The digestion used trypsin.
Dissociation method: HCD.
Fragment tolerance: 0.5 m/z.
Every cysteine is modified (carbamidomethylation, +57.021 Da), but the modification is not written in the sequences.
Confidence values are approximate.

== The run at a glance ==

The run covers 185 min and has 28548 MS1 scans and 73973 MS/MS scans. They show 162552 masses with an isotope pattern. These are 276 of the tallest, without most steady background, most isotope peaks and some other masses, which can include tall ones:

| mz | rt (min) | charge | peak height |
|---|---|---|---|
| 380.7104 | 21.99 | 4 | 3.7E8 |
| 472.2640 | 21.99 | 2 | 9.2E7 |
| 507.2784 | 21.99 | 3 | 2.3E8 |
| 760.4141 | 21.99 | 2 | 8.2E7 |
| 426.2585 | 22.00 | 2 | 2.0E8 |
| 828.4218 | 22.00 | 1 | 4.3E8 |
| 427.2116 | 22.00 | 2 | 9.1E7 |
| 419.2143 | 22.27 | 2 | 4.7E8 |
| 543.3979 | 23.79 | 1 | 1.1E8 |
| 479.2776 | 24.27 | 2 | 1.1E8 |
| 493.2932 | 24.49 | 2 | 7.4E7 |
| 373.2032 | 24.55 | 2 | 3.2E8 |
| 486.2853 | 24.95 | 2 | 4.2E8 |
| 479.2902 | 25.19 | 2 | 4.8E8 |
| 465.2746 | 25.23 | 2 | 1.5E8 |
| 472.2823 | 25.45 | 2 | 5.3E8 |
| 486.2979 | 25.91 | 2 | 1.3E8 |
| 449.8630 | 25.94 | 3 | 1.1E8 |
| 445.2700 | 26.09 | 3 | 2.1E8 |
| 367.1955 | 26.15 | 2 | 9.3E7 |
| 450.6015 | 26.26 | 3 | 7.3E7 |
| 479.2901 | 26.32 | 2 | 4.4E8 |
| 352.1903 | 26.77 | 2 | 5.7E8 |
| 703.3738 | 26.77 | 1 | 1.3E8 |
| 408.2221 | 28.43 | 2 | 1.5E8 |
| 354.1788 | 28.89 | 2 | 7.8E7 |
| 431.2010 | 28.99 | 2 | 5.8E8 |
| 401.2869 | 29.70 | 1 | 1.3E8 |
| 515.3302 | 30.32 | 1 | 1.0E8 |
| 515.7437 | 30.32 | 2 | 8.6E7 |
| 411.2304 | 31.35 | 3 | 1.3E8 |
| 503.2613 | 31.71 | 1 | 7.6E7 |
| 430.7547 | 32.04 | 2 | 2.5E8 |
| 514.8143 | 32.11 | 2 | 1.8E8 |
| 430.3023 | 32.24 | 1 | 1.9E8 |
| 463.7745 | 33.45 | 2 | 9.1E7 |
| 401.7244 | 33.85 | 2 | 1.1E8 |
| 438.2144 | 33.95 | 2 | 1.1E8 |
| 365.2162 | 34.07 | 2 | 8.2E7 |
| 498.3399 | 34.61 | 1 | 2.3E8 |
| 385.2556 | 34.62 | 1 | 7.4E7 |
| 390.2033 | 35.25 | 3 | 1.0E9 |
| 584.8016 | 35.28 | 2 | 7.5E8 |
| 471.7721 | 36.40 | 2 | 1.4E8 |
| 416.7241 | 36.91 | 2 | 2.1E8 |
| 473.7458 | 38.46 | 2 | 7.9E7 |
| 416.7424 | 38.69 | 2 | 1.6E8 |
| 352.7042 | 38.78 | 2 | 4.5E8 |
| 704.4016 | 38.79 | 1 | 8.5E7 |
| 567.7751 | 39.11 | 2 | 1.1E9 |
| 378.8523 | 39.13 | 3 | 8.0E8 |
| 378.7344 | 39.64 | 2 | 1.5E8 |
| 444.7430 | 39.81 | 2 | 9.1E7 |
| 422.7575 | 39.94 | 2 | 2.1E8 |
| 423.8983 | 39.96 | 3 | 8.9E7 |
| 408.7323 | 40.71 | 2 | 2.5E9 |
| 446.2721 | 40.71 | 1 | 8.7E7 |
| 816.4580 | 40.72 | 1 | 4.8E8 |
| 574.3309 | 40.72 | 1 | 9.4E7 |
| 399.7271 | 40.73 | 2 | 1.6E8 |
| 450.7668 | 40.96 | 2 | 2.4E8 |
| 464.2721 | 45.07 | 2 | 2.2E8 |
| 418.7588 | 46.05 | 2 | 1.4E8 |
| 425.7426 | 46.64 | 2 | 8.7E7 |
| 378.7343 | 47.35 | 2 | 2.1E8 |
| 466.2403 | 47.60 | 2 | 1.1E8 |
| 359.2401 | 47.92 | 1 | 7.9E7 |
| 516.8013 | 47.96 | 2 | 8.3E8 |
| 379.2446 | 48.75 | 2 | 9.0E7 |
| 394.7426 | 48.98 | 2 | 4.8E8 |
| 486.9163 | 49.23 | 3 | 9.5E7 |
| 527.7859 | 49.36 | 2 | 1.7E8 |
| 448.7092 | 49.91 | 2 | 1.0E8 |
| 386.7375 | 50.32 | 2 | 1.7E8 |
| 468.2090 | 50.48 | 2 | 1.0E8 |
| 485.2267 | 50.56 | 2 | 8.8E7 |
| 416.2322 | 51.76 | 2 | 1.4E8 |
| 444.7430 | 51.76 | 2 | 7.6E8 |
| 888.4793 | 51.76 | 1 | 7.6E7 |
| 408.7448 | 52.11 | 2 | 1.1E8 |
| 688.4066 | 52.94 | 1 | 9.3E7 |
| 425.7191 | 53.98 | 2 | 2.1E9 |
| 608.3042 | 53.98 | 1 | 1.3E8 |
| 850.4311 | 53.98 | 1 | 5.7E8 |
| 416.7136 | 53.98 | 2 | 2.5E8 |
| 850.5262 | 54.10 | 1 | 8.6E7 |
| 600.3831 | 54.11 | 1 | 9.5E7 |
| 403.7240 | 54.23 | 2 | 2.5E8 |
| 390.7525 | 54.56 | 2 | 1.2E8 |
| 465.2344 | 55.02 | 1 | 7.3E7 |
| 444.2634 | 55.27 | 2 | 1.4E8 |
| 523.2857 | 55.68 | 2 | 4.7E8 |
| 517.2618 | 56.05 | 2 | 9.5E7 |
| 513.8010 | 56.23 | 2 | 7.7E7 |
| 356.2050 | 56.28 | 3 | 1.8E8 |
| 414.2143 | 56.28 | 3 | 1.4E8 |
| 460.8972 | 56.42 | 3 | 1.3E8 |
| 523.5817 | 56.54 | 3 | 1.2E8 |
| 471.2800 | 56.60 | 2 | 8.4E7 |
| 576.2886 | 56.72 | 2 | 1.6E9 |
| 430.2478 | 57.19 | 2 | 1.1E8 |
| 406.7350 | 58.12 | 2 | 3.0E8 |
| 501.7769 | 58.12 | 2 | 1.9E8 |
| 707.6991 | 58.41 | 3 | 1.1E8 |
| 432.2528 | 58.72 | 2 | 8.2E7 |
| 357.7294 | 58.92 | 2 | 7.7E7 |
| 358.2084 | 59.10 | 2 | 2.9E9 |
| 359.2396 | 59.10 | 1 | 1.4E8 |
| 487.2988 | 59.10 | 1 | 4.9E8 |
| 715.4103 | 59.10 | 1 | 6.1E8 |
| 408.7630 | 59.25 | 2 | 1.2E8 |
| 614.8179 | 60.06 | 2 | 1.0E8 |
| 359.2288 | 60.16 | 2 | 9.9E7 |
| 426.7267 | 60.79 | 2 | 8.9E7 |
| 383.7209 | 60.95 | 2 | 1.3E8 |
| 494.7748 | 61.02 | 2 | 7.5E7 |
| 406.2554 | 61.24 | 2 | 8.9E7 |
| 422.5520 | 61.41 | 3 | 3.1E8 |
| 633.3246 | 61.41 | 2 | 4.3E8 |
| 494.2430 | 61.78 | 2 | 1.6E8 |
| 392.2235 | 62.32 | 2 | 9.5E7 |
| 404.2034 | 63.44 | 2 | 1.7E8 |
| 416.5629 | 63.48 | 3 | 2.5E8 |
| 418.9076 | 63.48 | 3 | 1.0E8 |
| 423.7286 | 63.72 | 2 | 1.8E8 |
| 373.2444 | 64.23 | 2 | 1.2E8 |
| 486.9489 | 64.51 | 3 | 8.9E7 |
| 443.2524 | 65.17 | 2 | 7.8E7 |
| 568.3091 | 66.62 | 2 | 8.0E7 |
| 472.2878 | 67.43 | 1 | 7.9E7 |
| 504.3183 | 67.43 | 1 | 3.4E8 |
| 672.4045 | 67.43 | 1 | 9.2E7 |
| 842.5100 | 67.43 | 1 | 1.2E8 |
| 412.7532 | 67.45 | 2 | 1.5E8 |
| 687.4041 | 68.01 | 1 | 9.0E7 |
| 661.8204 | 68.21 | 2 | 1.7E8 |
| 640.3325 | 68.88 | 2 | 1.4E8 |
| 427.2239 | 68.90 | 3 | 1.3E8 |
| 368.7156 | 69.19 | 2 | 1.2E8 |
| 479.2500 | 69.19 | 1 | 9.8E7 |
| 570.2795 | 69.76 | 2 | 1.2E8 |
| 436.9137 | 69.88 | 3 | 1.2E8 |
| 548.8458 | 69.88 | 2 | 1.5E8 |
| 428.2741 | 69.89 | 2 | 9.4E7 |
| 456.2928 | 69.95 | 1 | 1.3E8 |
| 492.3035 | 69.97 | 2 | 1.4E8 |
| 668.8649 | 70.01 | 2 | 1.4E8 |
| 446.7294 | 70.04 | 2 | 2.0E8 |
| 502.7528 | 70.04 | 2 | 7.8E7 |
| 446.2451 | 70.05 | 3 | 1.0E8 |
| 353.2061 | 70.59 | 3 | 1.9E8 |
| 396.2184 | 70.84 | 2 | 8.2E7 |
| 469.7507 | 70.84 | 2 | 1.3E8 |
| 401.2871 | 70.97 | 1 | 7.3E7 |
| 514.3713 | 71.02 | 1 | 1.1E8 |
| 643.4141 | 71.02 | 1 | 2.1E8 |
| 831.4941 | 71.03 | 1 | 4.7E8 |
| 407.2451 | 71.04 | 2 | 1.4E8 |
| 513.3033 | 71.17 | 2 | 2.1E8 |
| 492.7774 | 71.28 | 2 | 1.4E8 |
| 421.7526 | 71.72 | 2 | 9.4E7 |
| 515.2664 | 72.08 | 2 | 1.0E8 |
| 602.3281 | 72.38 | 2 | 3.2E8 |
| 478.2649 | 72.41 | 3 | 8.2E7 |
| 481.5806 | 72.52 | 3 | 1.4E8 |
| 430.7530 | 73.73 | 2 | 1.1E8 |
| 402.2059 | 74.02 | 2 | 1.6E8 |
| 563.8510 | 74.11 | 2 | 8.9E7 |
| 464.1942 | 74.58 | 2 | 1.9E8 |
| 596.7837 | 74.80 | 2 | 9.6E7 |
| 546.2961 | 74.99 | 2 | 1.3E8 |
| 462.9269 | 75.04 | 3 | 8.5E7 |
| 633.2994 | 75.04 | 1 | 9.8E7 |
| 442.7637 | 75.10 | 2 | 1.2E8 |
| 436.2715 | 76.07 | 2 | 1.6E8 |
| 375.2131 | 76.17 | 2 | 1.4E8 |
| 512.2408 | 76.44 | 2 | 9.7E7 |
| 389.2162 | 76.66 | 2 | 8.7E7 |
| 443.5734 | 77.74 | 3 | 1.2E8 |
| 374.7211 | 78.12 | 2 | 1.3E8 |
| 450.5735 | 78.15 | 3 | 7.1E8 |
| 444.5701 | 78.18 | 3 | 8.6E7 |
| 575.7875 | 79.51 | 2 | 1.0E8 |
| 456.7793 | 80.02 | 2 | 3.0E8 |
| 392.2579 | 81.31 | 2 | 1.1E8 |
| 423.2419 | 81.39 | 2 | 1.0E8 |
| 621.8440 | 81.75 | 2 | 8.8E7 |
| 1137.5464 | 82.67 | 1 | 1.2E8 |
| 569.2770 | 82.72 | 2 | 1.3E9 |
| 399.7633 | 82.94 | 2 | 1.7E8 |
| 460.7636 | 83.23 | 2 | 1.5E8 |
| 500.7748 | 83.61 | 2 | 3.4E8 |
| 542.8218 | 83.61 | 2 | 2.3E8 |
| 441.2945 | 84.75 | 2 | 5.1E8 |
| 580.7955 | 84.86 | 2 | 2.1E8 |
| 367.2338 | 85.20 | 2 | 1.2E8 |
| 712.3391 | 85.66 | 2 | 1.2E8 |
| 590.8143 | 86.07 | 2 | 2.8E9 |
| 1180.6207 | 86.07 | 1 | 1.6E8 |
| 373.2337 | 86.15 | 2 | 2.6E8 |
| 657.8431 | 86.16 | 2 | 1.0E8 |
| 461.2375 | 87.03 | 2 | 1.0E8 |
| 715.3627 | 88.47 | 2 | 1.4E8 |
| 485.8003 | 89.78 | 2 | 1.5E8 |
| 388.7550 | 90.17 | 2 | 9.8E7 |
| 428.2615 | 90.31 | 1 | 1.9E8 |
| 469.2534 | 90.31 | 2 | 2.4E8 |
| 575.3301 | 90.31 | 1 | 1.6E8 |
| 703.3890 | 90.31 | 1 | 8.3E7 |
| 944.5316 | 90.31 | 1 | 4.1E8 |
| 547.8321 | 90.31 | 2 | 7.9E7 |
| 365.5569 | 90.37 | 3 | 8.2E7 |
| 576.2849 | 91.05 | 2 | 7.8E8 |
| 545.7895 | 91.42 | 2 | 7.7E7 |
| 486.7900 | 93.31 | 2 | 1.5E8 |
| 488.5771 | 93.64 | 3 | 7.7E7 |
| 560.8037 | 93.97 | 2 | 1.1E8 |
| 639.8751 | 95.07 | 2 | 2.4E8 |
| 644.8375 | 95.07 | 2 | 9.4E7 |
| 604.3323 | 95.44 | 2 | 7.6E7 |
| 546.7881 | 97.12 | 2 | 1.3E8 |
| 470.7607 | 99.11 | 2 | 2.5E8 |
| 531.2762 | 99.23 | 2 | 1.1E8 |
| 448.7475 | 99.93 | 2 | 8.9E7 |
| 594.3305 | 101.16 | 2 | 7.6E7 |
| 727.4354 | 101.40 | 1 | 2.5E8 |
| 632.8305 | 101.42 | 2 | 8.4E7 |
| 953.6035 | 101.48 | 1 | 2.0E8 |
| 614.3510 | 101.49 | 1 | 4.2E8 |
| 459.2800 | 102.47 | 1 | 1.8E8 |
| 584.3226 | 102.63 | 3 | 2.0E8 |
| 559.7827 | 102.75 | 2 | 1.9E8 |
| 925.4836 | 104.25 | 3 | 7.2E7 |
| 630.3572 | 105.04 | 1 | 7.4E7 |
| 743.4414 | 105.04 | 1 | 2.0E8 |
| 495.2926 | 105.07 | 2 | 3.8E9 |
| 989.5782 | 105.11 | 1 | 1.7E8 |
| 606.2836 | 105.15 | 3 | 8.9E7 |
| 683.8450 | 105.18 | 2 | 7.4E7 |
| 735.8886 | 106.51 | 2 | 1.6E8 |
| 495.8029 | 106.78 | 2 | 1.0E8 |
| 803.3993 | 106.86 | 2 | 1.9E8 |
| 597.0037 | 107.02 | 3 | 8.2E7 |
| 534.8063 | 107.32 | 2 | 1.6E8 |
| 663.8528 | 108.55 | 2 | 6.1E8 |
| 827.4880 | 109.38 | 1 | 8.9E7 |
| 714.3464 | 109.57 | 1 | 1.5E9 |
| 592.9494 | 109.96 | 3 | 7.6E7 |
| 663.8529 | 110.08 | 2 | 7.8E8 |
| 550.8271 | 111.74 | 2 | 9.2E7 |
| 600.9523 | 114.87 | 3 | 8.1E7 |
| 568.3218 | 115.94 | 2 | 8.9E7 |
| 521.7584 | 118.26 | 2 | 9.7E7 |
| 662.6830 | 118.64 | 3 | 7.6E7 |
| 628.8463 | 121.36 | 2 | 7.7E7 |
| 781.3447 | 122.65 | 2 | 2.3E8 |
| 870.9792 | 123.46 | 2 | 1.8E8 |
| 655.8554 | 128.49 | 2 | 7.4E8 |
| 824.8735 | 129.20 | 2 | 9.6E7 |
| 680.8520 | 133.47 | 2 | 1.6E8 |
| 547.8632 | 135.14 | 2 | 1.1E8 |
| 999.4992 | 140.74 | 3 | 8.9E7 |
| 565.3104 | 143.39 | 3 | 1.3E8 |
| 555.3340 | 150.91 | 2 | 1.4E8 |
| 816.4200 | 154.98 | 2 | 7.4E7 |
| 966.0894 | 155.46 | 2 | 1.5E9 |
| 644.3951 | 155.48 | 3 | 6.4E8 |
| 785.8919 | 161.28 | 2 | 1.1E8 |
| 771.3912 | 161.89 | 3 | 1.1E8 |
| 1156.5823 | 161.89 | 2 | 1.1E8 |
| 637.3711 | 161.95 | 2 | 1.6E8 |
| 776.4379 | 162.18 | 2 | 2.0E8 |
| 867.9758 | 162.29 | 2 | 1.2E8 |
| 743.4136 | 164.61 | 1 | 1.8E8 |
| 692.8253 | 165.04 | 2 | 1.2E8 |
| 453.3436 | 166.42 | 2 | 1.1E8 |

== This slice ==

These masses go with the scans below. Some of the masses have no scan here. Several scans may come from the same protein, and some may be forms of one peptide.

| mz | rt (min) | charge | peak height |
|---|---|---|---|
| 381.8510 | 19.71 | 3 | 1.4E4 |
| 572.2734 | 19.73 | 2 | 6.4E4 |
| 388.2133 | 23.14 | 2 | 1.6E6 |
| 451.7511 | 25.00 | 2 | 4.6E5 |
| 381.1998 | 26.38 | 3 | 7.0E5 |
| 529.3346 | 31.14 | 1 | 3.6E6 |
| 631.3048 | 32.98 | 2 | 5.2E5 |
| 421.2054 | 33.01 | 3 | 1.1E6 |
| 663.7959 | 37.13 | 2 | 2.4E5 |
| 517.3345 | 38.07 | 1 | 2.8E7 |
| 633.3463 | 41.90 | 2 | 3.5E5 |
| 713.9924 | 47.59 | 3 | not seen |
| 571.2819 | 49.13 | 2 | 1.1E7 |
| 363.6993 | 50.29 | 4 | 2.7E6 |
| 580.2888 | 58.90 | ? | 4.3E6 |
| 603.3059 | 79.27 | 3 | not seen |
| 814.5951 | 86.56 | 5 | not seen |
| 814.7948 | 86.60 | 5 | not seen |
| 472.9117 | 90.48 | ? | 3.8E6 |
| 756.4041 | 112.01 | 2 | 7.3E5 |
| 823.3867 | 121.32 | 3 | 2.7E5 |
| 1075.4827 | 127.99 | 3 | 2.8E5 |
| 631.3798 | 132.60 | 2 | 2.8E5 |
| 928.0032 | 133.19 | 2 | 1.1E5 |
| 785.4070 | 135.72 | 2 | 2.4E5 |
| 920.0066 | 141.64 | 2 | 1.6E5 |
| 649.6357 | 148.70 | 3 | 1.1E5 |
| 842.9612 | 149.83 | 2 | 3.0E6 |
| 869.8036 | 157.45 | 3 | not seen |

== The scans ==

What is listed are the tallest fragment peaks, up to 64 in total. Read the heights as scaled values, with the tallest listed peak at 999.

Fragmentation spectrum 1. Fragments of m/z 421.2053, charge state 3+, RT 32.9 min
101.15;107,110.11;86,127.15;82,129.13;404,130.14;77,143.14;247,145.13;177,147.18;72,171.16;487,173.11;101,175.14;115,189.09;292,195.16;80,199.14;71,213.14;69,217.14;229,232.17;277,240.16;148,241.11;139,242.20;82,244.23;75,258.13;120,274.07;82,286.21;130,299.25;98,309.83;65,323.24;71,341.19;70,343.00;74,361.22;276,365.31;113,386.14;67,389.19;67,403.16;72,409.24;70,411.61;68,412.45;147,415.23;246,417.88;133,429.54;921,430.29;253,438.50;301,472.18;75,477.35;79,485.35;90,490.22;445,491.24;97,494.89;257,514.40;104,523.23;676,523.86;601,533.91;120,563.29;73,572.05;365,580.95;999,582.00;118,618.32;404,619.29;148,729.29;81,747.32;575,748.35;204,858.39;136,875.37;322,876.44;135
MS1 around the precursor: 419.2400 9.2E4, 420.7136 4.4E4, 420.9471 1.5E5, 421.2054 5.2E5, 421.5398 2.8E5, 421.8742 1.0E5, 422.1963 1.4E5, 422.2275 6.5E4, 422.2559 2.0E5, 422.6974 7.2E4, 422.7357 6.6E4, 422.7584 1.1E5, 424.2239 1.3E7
Fragment matches:
175.14,y1+
189.09,a2+
199.14,b2-H2O+
217.14,b2+
232.17,y2+
258.13,b5++
274.07,b3+
309.83,y5++
361.22,y3+
365.31,y6-H2O++
415.23,precursor-H2O+++
438.50,y7++
472.18,y4-H2O+
490.22,y4+
491.24,y4+ iso1
494.89,y8++
514.40,y9-H2O++
523.23,y9++
580.95,y10++
618.32,y5+
619.29,y5+ iso1
747.32,y6+
748.35,y6+ iso1
858.39,y7-NH3+
875.37,y7+
876.44,y7+ iso1
Possible peptides: {"TDGLQEKEEGR": 0.99}

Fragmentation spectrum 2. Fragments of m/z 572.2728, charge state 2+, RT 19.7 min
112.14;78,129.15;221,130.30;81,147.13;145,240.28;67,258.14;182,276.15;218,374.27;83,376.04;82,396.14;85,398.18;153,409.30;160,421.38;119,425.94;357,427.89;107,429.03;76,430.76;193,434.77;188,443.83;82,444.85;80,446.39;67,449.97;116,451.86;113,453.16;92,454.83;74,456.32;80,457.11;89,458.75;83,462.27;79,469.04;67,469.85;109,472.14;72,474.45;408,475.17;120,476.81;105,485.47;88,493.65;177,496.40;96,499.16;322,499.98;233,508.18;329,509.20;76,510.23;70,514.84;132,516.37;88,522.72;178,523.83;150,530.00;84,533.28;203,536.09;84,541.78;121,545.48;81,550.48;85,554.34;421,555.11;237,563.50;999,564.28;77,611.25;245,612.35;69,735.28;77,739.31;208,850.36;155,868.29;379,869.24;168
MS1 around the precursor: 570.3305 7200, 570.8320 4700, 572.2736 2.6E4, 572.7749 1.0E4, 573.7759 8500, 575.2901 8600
Fragment matches:
129.15,a1+
147.13,y1+
258.14,y2-H2O+ or y4-H2O++
276.15,y2+ or b2-H2O+
409.30,b3+
425.94,y7++
499.16,b8++
533.28,y4+
563.50,precursor-H2O++
611.25,b5+
612.35,b5+ iso1
735.28,y6+
739.31,b6+
850.36,y7+
868.29,b7+
869.24,b7+ iso1
Possible peptides: {"RHDSDKEEK": 0.99}

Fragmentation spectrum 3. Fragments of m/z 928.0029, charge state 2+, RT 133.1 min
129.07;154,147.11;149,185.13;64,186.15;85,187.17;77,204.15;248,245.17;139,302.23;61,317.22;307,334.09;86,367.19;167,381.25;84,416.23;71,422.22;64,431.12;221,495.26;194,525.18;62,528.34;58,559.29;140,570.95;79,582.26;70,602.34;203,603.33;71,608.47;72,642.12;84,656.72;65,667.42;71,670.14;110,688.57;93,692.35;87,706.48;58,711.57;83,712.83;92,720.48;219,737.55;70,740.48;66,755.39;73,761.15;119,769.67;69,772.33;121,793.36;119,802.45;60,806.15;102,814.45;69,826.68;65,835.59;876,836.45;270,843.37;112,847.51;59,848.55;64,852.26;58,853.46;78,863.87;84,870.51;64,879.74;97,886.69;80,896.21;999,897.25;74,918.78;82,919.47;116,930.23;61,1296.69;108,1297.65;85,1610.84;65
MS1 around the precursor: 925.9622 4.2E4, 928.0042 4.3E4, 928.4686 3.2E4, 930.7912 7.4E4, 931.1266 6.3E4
Fragment matches:
129.07,y1-H2O+
147.11,y1+
186.15,y2-H2O+
204.15,y2+
245.17,b2+
302.23,b3+
317.22,y3+
416.23,y4+
422.22,y9++
431.12,b4+
528.34,y5-NH3+
559.29,b5+
570.95,b12++
602.34,y6+
603.33,y6+ iso1
712.83,y15++
720.48,b15++
772.33,y8+
806.15,y17++
843.37,y9+
870.51,y18-H2O++
879.74,y18++
918.78,precursor-H2O++
1296.69,y14+
1297.65,y14+ iso1
1610.84,y17+
Possible peptides: {"PM[+15.9949]GEKPVGSLAGIGEVLGK": 0.99}

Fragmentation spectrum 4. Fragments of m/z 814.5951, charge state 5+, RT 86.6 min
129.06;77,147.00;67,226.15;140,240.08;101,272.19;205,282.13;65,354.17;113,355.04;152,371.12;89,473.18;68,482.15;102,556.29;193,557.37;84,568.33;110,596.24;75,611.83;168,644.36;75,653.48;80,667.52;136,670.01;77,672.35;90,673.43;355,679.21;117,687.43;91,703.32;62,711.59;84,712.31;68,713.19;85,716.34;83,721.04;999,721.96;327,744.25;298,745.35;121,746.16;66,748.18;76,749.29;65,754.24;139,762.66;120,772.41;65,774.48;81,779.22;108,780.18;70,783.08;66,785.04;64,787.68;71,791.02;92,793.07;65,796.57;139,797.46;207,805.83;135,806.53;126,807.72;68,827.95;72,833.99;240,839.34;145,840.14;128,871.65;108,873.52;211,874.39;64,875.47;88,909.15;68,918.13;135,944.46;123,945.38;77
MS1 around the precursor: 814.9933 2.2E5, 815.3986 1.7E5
Fragment matches:
272.19,y2+
354.17,y3-NH3+
371.12,y3+
556.29,y5+
557.37,y5+ iso1
672.35,y13++
687.43,y6+
721.04,y14++
744.25,y7+
745.35,y7+ iso1
754.24,b19+++ or b12++
873.52,y8+
874.39,y8+ iso1
944.46,y9+
Possible peptides: {"QYEGPLHHYRPQQESPSPQQQLPPSSQAEGMGQVPR": 0.90}

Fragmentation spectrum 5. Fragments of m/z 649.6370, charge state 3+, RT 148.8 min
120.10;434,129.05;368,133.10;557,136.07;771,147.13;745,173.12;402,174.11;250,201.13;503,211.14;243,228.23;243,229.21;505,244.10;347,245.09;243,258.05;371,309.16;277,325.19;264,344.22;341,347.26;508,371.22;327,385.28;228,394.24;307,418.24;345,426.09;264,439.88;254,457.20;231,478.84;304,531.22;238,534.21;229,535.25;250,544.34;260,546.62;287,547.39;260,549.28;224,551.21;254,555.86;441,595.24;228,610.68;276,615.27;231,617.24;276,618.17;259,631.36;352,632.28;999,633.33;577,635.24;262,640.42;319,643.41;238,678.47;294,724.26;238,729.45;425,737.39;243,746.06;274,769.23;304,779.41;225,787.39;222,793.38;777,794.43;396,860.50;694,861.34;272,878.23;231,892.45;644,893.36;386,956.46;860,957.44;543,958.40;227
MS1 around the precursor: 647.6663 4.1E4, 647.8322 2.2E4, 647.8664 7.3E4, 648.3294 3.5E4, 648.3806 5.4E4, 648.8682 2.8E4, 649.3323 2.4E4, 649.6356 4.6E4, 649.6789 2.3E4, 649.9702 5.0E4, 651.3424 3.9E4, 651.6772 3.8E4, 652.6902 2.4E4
Fragment matches:
136.07,imm Y
147.13,y1+
201.13,a2+
211.14,b2-H2O+
229.21,b2+
344.22,b3+
347.26,y3+
418.24,y4+
439.88,b7++
457.20,b4+
478.84,y8++
531.22,y5+
535.25,y9++
617.24,b5+
635.24,b10++
678.47,y6+
746.06,y12++
793.38,y7+
794.43,y7+ iso1
878.23,b7+
956.46,y8+
957.44,y8+ iso1
Possible peptides: {"VEDLCCTLYDM[+15.9949]LASIK": 0.99}

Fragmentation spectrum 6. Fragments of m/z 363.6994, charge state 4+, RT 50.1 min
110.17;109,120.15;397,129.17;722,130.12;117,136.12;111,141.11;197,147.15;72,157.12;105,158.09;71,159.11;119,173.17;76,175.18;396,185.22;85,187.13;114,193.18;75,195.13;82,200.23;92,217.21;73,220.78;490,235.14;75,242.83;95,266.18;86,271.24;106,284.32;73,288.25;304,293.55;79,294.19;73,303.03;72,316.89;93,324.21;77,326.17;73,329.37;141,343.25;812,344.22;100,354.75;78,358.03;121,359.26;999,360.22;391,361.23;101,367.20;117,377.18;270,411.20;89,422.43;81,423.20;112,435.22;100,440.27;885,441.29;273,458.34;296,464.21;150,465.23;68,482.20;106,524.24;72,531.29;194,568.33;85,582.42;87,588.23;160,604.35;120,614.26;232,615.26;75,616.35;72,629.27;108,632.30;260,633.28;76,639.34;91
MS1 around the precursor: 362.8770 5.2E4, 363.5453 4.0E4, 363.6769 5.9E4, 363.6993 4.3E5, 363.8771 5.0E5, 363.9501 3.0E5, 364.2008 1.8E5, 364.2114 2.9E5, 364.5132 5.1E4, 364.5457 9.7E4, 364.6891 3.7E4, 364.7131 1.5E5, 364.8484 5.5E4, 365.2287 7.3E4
Fragment matches:
110.17,imm H
120.15,imm F
157.12,y1-H2O+
159.11,a2+
175.18,y1+
187.13,b2+
220.78,y4++
288.25,b3+
343.25,y3+
359.26,precursor-H2O++++
440.27,y4+
441.29,y4+ iso1
464.21,b5-H2O+
482.20,b5+
568.33,y5+
639.34,b13++ or y6+
Possible peptides: {"ADTGHAFLAKPPAR": 0.99}

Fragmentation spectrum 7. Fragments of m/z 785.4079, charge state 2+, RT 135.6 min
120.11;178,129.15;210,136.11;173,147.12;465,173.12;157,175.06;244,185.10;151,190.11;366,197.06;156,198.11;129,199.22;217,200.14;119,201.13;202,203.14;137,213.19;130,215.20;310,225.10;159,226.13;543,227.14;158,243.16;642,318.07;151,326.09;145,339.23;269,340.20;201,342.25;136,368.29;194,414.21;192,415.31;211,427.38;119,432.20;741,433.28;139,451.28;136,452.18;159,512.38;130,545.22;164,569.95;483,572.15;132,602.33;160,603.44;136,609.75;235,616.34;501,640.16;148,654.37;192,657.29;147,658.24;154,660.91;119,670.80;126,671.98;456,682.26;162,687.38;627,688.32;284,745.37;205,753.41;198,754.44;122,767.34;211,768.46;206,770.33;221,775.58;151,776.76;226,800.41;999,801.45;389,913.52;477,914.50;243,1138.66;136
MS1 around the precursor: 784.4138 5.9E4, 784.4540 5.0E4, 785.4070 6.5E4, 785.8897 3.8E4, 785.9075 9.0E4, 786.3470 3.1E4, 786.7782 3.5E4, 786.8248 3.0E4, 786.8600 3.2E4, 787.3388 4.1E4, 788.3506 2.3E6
Fragment matches:
175.06,y1+
190.11,b1+
318.07,b2+
414.21,y3-H2O+ or b3-H2O+
432.20,y3+
433.28,y3+ iso1
545.22,y4+
569.95,y10++
616.34,y5+
640.16,b5-NH3+
657.29,b5+
687.38,y6+
688.32,y6+ iso1
770.33,b6+
800.41,y7+
801.45,y7+ iso1
913.52,y8+
914.50,y8+ iso1
1138.66,y10+
Possible peptides: {"[+42.0106]-M[+15.9949]QNPQILAALQER": 0.99}

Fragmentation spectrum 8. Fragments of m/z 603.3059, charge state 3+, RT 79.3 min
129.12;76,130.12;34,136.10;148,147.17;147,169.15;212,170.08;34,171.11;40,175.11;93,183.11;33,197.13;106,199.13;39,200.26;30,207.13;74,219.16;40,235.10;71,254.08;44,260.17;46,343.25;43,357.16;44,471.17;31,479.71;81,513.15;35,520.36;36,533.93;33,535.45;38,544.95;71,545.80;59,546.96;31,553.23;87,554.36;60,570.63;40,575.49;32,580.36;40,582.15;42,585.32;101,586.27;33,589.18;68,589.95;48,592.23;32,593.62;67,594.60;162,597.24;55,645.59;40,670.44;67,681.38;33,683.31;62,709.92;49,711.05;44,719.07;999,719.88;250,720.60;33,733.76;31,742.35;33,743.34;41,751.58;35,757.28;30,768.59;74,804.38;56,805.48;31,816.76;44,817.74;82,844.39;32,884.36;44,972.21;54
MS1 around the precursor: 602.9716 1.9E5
Fragment matches:
136.10,imm Y
147.17,y1+
175.11,b2+
260.17,y2+
479.71,y12+++
553.23,y5+
670.44,y11++
681.38,y6+
719.07,y12++
768.59,y13++
Possible peptides: {"SSPVPYQDHDQPPVLK with an M+1 precursor": 0.99}

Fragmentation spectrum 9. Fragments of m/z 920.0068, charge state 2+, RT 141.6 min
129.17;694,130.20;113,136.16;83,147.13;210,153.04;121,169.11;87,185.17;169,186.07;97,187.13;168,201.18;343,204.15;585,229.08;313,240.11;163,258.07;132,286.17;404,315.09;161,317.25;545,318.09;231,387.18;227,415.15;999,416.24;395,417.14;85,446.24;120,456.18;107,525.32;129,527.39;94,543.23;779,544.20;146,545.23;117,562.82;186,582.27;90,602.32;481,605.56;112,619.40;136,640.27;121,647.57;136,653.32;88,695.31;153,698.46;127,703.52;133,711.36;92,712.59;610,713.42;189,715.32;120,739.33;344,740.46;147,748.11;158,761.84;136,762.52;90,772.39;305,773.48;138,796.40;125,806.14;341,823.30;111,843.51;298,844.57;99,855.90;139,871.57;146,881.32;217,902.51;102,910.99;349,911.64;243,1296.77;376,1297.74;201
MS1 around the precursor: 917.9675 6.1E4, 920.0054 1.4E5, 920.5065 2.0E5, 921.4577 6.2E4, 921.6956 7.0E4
Compared with scan 3, this peptide measures about 15.99 Da lighter. Shared peaks include scan 3's y1+, y2+, y3+, y6+, y8+, y9+, y14+ and y17++. Shifted by that mass, divided by the ion's charge: scan 3's b2+ to 229.08, b3+ to 286.17, b4+ to 415.15, b5+ to 543.23, b12++ to 562.82.
Fragment matches:
129.17,y1-H2O+
147.13,y1+
187.13,y2-NH3+
201.18,a2+
204.15,y2+
229.08,b2+
258.07,a3+
286.17,b3+
317.25,y3+
387.18,a4+
415.15,b4+
525.32,b5-H2O+
527.39,y5-H2O+
543.23,b5+
544.20,b5+ iso1
562.82,b12++
602.32,y6+
619.40,b13++
640.27,b6+
698.46,y7-NH3+
711.36,a7+
712.59,b15++
715.32,y7+
739.33,b7+
740.46,b7+ iso1
772.39,y8+
773.48,y8+ iso1
796.40,b8+
806.14,y17++
843.51,y9+
844.57,y9+ iso1
871.57,y18++
910.99,precursor-H2O++
1296.77,y14+
1297.74,y14+ iso1
Possible peptides: {"PMGEKPVGSLAGIGEVLGK": 0.99}

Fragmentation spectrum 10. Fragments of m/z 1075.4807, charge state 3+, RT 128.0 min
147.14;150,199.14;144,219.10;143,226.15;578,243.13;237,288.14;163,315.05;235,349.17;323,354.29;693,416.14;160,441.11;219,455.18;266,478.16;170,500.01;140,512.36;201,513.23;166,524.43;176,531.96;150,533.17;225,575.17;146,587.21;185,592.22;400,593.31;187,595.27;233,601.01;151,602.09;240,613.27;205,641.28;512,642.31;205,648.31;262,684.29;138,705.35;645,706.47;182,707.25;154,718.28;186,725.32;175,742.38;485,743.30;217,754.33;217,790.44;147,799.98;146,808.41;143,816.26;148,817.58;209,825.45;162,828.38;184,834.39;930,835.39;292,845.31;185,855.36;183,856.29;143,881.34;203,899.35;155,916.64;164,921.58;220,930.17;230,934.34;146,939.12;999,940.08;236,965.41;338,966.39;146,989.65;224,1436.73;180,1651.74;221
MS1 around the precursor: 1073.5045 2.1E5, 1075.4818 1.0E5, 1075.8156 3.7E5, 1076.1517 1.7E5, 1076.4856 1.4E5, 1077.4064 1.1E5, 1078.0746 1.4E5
Fragment matches:
219.10,b2+
349.17,y3+
478.16,y4+
533.17,b5+
575.17,y5-NH3+
587.21,b6-NH3+
592.22,y5+
593.31,y5+ iso1
705.35,y6+
706.47,y6+ iso1
718.28,b7+
834.39,y7+
835.39,y7+ iso1
881.34,y16-H2O++
921.58,b18-H2O++
934.34,b9+
939.12,y17++
965.41,y8+
966.39,y8+ iso1
989.65,y18++
1436.73,y13+
1651.74,y15+
Possible peptides: {"SMANEANSEEAITPQQSAELASMELNESSR": 0.90}

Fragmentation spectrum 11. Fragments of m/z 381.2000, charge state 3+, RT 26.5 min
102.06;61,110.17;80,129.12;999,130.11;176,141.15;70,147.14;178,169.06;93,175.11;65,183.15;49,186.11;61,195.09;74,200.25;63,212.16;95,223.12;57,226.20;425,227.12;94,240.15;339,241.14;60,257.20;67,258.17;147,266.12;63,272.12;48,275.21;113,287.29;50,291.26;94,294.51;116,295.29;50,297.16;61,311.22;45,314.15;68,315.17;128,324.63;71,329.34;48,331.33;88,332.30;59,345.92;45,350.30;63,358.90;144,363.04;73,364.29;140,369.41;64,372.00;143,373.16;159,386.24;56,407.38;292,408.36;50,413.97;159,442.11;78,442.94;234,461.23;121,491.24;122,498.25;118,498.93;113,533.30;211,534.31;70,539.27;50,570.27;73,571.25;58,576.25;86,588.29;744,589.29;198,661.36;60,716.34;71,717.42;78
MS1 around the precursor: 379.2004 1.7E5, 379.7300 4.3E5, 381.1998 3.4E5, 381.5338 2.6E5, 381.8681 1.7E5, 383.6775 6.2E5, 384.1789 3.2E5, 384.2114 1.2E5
Fragment matches:
102.06,a1+
129.12,y1-H2O+
147.14,y1+
257.20,y2-H2O+
258.17,b2+
275.21,y2+
358.90,y6++
386.24,y3-H2O+
407.38,y7++
442.94,y8++
491.24,y4+
588.29,y5+
589.29,y5+ iso1
716.34,y6+
Possible peptides: {"EQAPKPSEQK": 0.98}

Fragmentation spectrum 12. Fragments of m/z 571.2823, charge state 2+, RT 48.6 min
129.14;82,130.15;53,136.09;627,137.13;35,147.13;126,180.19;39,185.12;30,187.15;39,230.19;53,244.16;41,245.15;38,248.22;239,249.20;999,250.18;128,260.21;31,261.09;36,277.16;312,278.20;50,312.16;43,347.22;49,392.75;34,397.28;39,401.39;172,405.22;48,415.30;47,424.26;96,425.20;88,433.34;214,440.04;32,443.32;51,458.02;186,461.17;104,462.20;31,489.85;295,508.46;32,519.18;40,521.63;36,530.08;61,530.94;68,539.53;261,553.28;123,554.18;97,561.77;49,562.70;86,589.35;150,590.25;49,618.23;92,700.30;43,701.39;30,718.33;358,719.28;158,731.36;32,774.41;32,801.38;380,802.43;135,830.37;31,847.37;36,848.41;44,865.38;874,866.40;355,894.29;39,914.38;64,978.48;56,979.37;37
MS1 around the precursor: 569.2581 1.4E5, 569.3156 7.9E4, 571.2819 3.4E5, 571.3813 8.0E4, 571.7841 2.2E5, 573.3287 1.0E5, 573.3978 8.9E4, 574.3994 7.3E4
Fragment matches:
129.14,y1-H2O+
147.13,y1+
230.19,y2-H2O+
248.22,y2+
249.20,a2+
277.16,b2+
347.22,y3+
424.26,b3+
433.34,y7++
443.32,y4-H2O+
461.17,y4+
462.20,y4+ iso1
489.85,y8++
553.28,b4+
589.35,y5+
590.25,y5+ iso1
700.30,y6-H2O+
718.33,y6+
719.28,y6+ iso1
847.37,y7-H2O+
848.41,y7-NH3+
865.38,y7+
866.40,y7+ iso1
894.29,b7+
Possible peptides: {"YLM[+15.9949]EQNVTK": 0.99}

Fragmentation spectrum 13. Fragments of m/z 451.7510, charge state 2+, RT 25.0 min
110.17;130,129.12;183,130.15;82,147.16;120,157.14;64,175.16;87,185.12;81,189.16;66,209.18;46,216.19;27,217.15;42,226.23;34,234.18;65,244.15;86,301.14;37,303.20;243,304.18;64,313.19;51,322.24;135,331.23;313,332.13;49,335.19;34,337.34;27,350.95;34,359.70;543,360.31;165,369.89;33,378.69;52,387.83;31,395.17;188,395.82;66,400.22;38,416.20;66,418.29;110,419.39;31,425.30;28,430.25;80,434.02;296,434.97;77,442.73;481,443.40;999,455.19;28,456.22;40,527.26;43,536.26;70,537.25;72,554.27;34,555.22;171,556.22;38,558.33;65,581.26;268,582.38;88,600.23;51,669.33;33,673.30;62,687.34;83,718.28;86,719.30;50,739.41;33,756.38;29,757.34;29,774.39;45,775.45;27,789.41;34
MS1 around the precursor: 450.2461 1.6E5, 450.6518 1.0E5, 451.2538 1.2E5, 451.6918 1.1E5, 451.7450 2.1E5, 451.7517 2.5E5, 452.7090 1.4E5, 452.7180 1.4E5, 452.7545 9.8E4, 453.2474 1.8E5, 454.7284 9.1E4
Fragment matches:
129.12,y1-H2O+
147.16,y1+
217.15,y2-NH3+
234.18,y2+
313.19,y3-H2O+
331.23,y3+
430.25,y4+
442.73,precursor-H2O++
455.19,b4-H2O+
456.22,b4-NH3+
554.27,b5-H2O+
555.22,b5-NH3+
556.22,b5-NH3+ iso1
558.33,y5+
669.33,b6+
673.30,y6+
739.41,b7-NH3+
774.39,y7+
775.45,y7+ iso1
Possible peptides: {"QTDKVPSK": 0.99}

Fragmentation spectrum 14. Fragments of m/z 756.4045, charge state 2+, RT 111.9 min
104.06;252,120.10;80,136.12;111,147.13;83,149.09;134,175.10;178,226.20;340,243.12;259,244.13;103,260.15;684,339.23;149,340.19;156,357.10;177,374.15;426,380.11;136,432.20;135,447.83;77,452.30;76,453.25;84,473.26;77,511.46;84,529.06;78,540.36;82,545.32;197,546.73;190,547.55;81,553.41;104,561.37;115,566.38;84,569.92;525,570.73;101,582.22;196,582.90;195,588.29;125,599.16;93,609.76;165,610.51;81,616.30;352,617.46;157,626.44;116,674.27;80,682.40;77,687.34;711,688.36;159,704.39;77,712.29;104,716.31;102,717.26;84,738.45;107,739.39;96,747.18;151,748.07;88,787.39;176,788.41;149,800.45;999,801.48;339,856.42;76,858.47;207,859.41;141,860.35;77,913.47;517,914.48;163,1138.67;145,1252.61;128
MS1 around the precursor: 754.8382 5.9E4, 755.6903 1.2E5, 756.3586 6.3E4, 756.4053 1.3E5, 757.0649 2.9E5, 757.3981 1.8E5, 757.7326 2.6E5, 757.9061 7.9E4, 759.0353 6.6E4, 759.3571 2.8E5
Relative to scan 7, this peptide measures about 58.01 Da lighter. Recurring here: that scan's y3+, y4+, y5+, y6+, y7+, y8+, y10+ and y10++. Shifted by that mass: scan 7's b2+ to 260.15, b5+ to 599.16, b6+ to 712.29.
Fragment matches:
175.10,y1+
243.12,b2-NH3+
260.15,b2+
357.10,b3-NH3+
374.15,b3+
432.20,y3+
453.25,b4-H2O+
545.32,y4+
569.92,y10++
582.22,b5-NH3+
599.16,b5+
616.30,y5+
617.46,y5+ iso1
687.34,y6+
688.36,y6+ iso1
712.29,b6+
800.45,y7+
801.48,y7+ iso1
913.47,y8+
914.48,y8+ iso1
1138.67,y10+
1252.61,y11+
Possible peptides: {"MQNPQILAALQER": 0.99}

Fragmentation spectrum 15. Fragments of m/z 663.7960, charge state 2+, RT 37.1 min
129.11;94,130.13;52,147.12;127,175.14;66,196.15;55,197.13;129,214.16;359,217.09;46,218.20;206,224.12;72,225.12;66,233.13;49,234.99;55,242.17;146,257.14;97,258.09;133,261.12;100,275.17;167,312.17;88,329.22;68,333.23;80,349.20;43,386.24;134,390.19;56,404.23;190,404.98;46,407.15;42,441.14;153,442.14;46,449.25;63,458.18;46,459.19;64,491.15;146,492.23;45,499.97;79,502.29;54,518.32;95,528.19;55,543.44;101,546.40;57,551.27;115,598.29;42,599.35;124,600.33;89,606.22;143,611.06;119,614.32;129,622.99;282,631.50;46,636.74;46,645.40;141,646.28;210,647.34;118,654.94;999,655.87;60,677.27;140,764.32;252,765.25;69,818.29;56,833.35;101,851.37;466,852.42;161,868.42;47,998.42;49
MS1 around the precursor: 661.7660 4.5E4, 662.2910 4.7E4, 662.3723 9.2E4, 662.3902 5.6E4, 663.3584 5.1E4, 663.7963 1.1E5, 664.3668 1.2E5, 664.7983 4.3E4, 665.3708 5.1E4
Fragment matches:
129.11,y1-H2O+
147.12,y1+
214.16,a2+
218.20,y2+
224.12,b2-H2O+
242.17,b2+
312.17,b3-NH3+
329.22,b3+
333.23,y3+
386.24,y4-H2O+
404.23,y4+
458.18,b4-H2O+
459.19,b4-NH3+
491.15,y5+
492.23,y5+ iso1
543.44,y11++
606.22,y6+
654.94,precursor-H2O++
677.27,y7+
764.32,y8+
765.25,y8+ iso1
818.29,b8-H2O+
833.35,y9-H2O+
851.37,y9+
852.42,y9+ iso1
998.42,y10+
Possible peptides: {"QLSM[+15.9949]SSADSADAK": 0.99}

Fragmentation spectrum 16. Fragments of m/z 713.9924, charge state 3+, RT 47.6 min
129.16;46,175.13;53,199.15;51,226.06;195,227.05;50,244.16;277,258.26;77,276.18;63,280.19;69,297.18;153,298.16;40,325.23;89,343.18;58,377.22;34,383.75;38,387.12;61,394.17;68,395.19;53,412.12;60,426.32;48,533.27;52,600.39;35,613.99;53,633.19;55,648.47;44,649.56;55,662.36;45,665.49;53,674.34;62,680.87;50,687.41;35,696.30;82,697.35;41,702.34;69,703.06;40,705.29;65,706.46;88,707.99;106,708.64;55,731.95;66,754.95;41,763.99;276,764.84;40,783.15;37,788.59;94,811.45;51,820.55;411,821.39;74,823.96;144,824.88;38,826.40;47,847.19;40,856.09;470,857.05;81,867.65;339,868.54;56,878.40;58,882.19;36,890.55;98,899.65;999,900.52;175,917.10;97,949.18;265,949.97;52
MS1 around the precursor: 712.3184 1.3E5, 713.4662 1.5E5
Fragment matches:
226.06,b2-H2O+
244.16,b2+
276.18,y2+
325.23,b3-H2O+
343.18,b3+
533.27,y4+
662.36,y5+
706.46,y11++
707.99,precursor-H2O+++
763.99,y12++
820.55,y13++
856.09,y14++
878.40,y7+
890.55,y15-H2O++
899.65,y15++
949.18,y16++
Possible peptides: {"ENVSALDM[+15.9949]EKESEEKEEK": 0.99}

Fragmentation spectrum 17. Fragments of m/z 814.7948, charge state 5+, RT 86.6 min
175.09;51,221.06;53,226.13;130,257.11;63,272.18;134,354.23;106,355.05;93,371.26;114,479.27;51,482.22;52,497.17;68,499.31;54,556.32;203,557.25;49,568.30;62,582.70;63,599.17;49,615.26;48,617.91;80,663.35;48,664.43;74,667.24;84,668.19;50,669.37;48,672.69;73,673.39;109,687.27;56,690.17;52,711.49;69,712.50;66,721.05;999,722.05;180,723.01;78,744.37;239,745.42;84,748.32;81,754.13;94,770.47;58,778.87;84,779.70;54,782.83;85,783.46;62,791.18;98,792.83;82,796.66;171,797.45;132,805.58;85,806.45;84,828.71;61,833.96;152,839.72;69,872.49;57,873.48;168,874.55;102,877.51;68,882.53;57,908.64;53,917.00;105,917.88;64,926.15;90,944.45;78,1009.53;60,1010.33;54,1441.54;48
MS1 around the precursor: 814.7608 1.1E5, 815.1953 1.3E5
Fragment matches:
175.09,y1+
272.18,y2+
354.23,y3-NH3+
371.26,y3+
499.31,y4+
556.32,y5+
687.27,y6+
721.05,y14++
744.37,y7+
745.42,y7+ iso1
754.13,b12++ or b19+++
873.48,y8+
874.55,y8+ iso1
882.53,b14++
926.15,b15++
Possible peptides: {"QYEGPLHHYRPQQESPSPQQQLPPSSQAEGMGQVPR with an M+1 precursor": 0.95}

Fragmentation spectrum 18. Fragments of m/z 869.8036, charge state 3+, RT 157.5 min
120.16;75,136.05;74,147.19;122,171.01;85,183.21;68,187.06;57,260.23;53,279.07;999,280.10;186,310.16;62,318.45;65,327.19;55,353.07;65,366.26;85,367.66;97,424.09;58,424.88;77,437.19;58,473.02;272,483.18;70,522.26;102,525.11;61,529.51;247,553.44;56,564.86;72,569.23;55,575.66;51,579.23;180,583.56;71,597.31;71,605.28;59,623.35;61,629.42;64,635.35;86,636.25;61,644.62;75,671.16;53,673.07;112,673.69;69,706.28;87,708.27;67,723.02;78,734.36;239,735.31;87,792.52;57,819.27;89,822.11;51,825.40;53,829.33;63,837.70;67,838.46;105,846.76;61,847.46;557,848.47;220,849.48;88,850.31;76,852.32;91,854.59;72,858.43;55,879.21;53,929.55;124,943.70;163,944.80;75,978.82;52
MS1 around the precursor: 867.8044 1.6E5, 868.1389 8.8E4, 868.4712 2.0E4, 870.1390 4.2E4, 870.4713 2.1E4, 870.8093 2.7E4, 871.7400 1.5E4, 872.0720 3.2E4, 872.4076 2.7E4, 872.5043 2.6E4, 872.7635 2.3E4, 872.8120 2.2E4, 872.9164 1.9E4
Fragment matches:
136.05,imm Y
279.07,y2+
366.26,y3+
367.66,b6++
473.02,b8++
522.26,b4+
529.51,b9++
605.28,y6-H2O+
635.35,b5+
673.07,b12++
734.36,b6+
735.31,b6+ iso1
847.46,b7+
848.47,b7+ iso1
879.21,b16++
943.70,b17++
Possible peptides: {"RLHDLVLPLVMGVQQGEVLGSSPY": 0.99}

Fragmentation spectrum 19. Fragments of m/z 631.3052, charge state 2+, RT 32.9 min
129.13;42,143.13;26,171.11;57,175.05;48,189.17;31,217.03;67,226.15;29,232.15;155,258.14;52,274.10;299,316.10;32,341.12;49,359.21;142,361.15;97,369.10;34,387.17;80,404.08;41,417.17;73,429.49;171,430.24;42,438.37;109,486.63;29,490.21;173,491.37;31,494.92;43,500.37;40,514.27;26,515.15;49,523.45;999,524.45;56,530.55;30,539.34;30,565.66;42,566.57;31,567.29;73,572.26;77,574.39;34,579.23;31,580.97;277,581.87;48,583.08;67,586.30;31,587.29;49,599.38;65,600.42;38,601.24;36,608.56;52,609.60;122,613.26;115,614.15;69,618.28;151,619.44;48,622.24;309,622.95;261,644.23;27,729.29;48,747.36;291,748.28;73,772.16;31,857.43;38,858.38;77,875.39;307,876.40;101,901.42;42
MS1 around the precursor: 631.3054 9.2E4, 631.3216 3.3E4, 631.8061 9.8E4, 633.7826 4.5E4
Same neutral mass as scan 1, at another charge and at about the same time. The peaks in common include that scan's y3+, y4+, y5+, y6+, y7+, y7++, y9++ and y10++.
Fragment matches:
175.05,y1+
217.03,b2+
232.15,y2+
274.10,b3+
359.21,a4+
361.15,y3+
369.10,b4-H2O+
387.17,b4+
438.37,y7++
490.21,y4+
491.37,y4+ iso1
515.15,b5+
523.45,y9++
580.97,y10++
618.28,y5+
619.44,y5+ iso1
622.24,precursor-H2O++
644.23,b6+
729.29,y6-H2O+
747.36,y6+
748.28,y6+ iso1
857.43,y7-H2O+
858.38,y7-NH3+
875.39,y7+
876.40,y7+ iso1
901.42,b8+
Possible peptides: {"TDGLQEKEEGR": 0.99}

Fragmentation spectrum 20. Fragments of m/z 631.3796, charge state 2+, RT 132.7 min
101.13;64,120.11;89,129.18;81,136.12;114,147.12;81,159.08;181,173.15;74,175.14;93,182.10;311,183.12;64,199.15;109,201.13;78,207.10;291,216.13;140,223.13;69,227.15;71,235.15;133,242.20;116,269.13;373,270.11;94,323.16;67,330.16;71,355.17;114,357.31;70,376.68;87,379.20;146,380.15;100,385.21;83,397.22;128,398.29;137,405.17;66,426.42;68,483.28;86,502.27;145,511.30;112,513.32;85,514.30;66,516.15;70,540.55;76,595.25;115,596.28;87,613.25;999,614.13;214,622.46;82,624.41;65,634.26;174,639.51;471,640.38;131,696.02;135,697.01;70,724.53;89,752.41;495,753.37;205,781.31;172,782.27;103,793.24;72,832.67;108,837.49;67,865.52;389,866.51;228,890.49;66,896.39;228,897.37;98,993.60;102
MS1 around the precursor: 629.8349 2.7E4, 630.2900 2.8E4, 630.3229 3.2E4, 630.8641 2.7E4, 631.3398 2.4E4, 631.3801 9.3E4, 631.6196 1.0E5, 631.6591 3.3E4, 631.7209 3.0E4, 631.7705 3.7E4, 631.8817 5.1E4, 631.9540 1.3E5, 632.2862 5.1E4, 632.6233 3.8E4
Fragment matches:
101.13,a1+
136.12,imm Y
182.10,y1+
269.13,y2+
379.20,y3-H2O+
397.22,y3+
398.29,b4+
511.30,b5+
639.51,b6+
640.38,b6+ iso1
724.53,a7+
752.41,b7+
753.37,b7+ iso1
865.52,b8+
866.51,b8+ iso1
993.60,b9+
Possible peptides: {"KGLVLQLIQSY": 0.99}

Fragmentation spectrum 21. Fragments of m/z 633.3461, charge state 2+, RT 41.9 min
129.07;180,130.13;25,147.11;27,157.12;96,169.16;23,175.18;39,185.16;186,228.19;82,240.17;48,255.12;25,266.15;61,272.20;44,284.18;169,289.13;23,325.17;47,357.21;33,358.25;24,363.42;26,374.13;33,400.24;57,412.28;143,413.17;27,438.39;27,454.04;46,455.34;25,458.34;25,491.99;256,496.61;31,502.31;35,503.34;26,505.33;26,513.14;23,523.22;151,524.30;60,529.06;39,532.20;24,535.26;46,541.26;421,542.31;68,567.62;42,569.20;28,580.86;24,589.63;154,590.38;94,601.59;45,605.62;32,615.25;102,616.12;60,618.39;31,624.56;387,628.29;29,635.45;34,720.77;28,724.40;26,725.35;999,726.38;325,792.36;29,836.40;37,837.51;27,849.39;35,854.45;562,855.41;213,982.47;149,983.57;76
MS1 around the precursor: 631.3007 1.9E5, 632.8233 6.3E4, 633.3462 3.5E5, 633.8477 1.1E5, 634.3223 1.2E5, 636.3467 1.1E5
Fragment matches:
157.12,a2+ or y1-H2O+
175.18,y1+
185.16,b2+
255.12,y2-NH3+
266.15,b3-H2O+
272.20,y2+
284.18,b3+
400.24,y3+
412.28,b4+
413.17,b4+ iso1
491.99,y8++
523.22,b5-H2O+
541.26,b5+ or y9++
624.56,precursor-H2O++
628.29,y5+
725.35,y6+
726.38,y6+ iso1
836.40,y7-H2O+
849.39,b8-NH3+
854.45,y7+
855.41,y7+ iso1
982.47,y8+
983.57,y8+ iso1
Possible peptides: {"SPVKEPVEQPR": 0.99}

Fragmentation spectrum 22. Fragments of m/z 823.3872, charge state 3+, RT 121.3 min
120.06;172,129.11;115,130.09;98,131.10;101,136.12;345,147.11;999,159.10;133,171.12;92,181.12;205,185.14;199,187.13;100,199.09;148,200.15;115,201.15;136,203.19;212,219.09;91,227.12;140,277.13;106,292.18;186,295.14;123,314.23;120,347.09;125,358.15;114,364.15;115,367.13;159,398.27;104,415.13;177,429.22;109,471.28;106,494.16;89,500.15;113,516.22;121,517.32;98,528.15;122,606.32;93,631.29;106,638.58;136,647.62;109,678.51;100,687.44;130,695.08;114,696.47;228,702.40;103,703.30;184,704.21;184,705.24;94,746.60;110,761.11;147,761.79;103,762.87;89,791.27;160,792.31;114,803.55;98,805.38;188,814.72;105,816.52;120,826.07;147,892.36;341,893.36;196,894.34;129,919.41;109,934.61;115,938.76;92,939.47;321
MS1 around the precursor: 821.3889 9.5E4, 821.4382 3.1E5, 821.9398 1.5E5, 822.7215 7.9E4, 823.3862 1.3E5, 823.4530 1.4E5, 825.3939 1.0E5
Fragment matches:
136.12,imm Y
147.11,y1+
358.15,b3+
415.13,b4+
429.22,y4+
516.22,y5+
528.15,b5+
631.29,y6+
696.47,y13++
791.27,y7+
892.36,y8+
893.36,y8+ iso1
Possible peptides: {"DNQGILYEAAPTSTLTCDSGPQK with an M+2 precursor": 0.99}

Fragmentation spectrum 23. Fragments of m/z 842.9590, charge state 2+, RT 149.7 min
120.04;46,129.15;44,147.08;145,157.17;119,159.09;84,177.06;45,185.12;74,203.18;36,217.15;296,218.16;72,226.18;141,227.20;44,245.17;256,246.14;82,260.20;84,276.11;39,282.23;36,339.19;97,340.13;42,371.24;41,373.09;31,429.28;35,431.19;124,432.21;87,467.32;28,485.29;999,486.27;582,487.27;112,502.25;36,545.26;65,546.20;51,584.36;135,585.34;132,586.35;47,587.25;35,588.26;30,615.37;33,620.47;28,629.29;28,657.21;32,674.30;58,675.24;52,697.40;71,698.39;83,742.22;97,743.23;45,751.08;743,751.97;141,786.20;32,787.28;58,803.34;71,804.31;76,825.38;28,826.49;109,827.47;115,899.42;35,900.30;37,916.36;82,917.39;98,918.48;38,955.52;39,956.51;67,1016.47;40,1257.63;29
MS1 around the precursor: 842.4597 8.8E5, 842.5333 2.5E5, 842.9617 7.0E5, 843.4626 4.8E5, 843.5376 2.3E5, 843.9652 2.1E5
Fragment matches:
120.04,imm F
129.15,y1-H2O+
147.08,y1+
157.17,a2+
159.09,imm W
185.12,b2+
260.20,y2+
282.23,b3+
371.24,y3-NH3+
429.28,b4+
467.32,y4-H2O+
485.29,y4+
584.36,y5+
615.37,b5+
697.40,y6+
826.49,y7+
955.52,y8+
Possible peptides: {"ALPFWNEEIVPQIK with an M+1 precursor": 0.90}

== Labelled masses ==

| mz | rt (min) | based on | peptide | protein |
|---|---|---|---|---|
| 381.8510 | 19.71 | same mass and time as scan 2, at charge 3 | RHDSDKEEK | - |
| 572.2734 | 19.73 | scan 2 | RHDSDKEEK | - |
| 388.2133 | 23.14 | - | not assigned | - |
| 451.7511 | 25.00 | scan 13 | QTDKVPSK | - |
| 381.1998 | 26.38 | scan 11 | EQAPKPSEQK | - |
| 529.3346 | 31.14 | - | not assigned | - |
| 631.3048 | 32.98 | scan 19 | TDGLQEKEEGR | - |
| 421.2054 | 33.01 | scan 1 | TDGLQEKEEGR | - |
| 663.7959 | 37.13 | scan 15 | QLSM[+15.9949]SSADSADAK | - |
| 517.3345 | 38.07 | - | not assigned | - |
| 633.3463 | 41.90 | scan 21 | SPVKEPVEQPR | - |
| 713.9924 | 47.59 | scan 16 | ENVSALDM[+15.9949]EKESEEKEEK | - |
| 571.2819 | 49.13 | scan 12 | YLM[+15.9949]EQNVTK | - |
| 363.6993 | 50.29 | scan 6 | ADTGHAFLAKPPAR | - |
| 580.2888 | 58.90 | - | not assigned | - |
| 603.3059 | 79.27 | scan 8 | SSPVPYQDHDQPPVLK with an M+1 precursor | - |
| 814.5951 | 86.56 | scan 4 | QYEGPLHHYRPQQESPSPQQQLPPSSQAEGMGQVPR | - |
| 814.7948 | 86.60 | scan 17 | QYEGPLHHYRPQQESPSPQQQLPPSSQAEGMGQVPR with an M+1 precursor | - |
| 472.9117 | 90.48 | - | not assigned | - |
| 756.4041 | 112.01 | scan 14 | MQNPQILAALQER | - |
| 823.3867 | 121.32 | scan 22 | DNQGILYEAAPTSTLTCDSGPQK with an M+2 precursor | - |
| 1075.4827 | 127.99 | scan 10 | SMANEANSEEAITPQQSAELASMELNESSR | - |
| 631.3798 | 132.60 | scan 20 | KGLVLQLIQSY | - |
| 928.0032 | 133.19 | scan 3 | PM[+15.9949]GEKPVGSLAGIGEVLGK | - |
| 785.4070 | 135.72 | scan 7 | [+42.0106]-M[+15.9949]QNPQILAALQER | - |
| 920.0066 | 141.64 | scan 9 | PMGEKPVGSLAGIGEVLGK | - |
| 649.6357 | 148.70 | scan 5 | VEDLCCTLYDM[+15.9949]LASIK | - |
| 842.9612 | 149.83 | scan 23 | ALPFWNEEIVPQIK with an M+1 precursor | Pgam1 |
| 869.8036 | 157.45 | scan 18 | RLHDLVLPLVMGVQQGEVLGSSPY | - |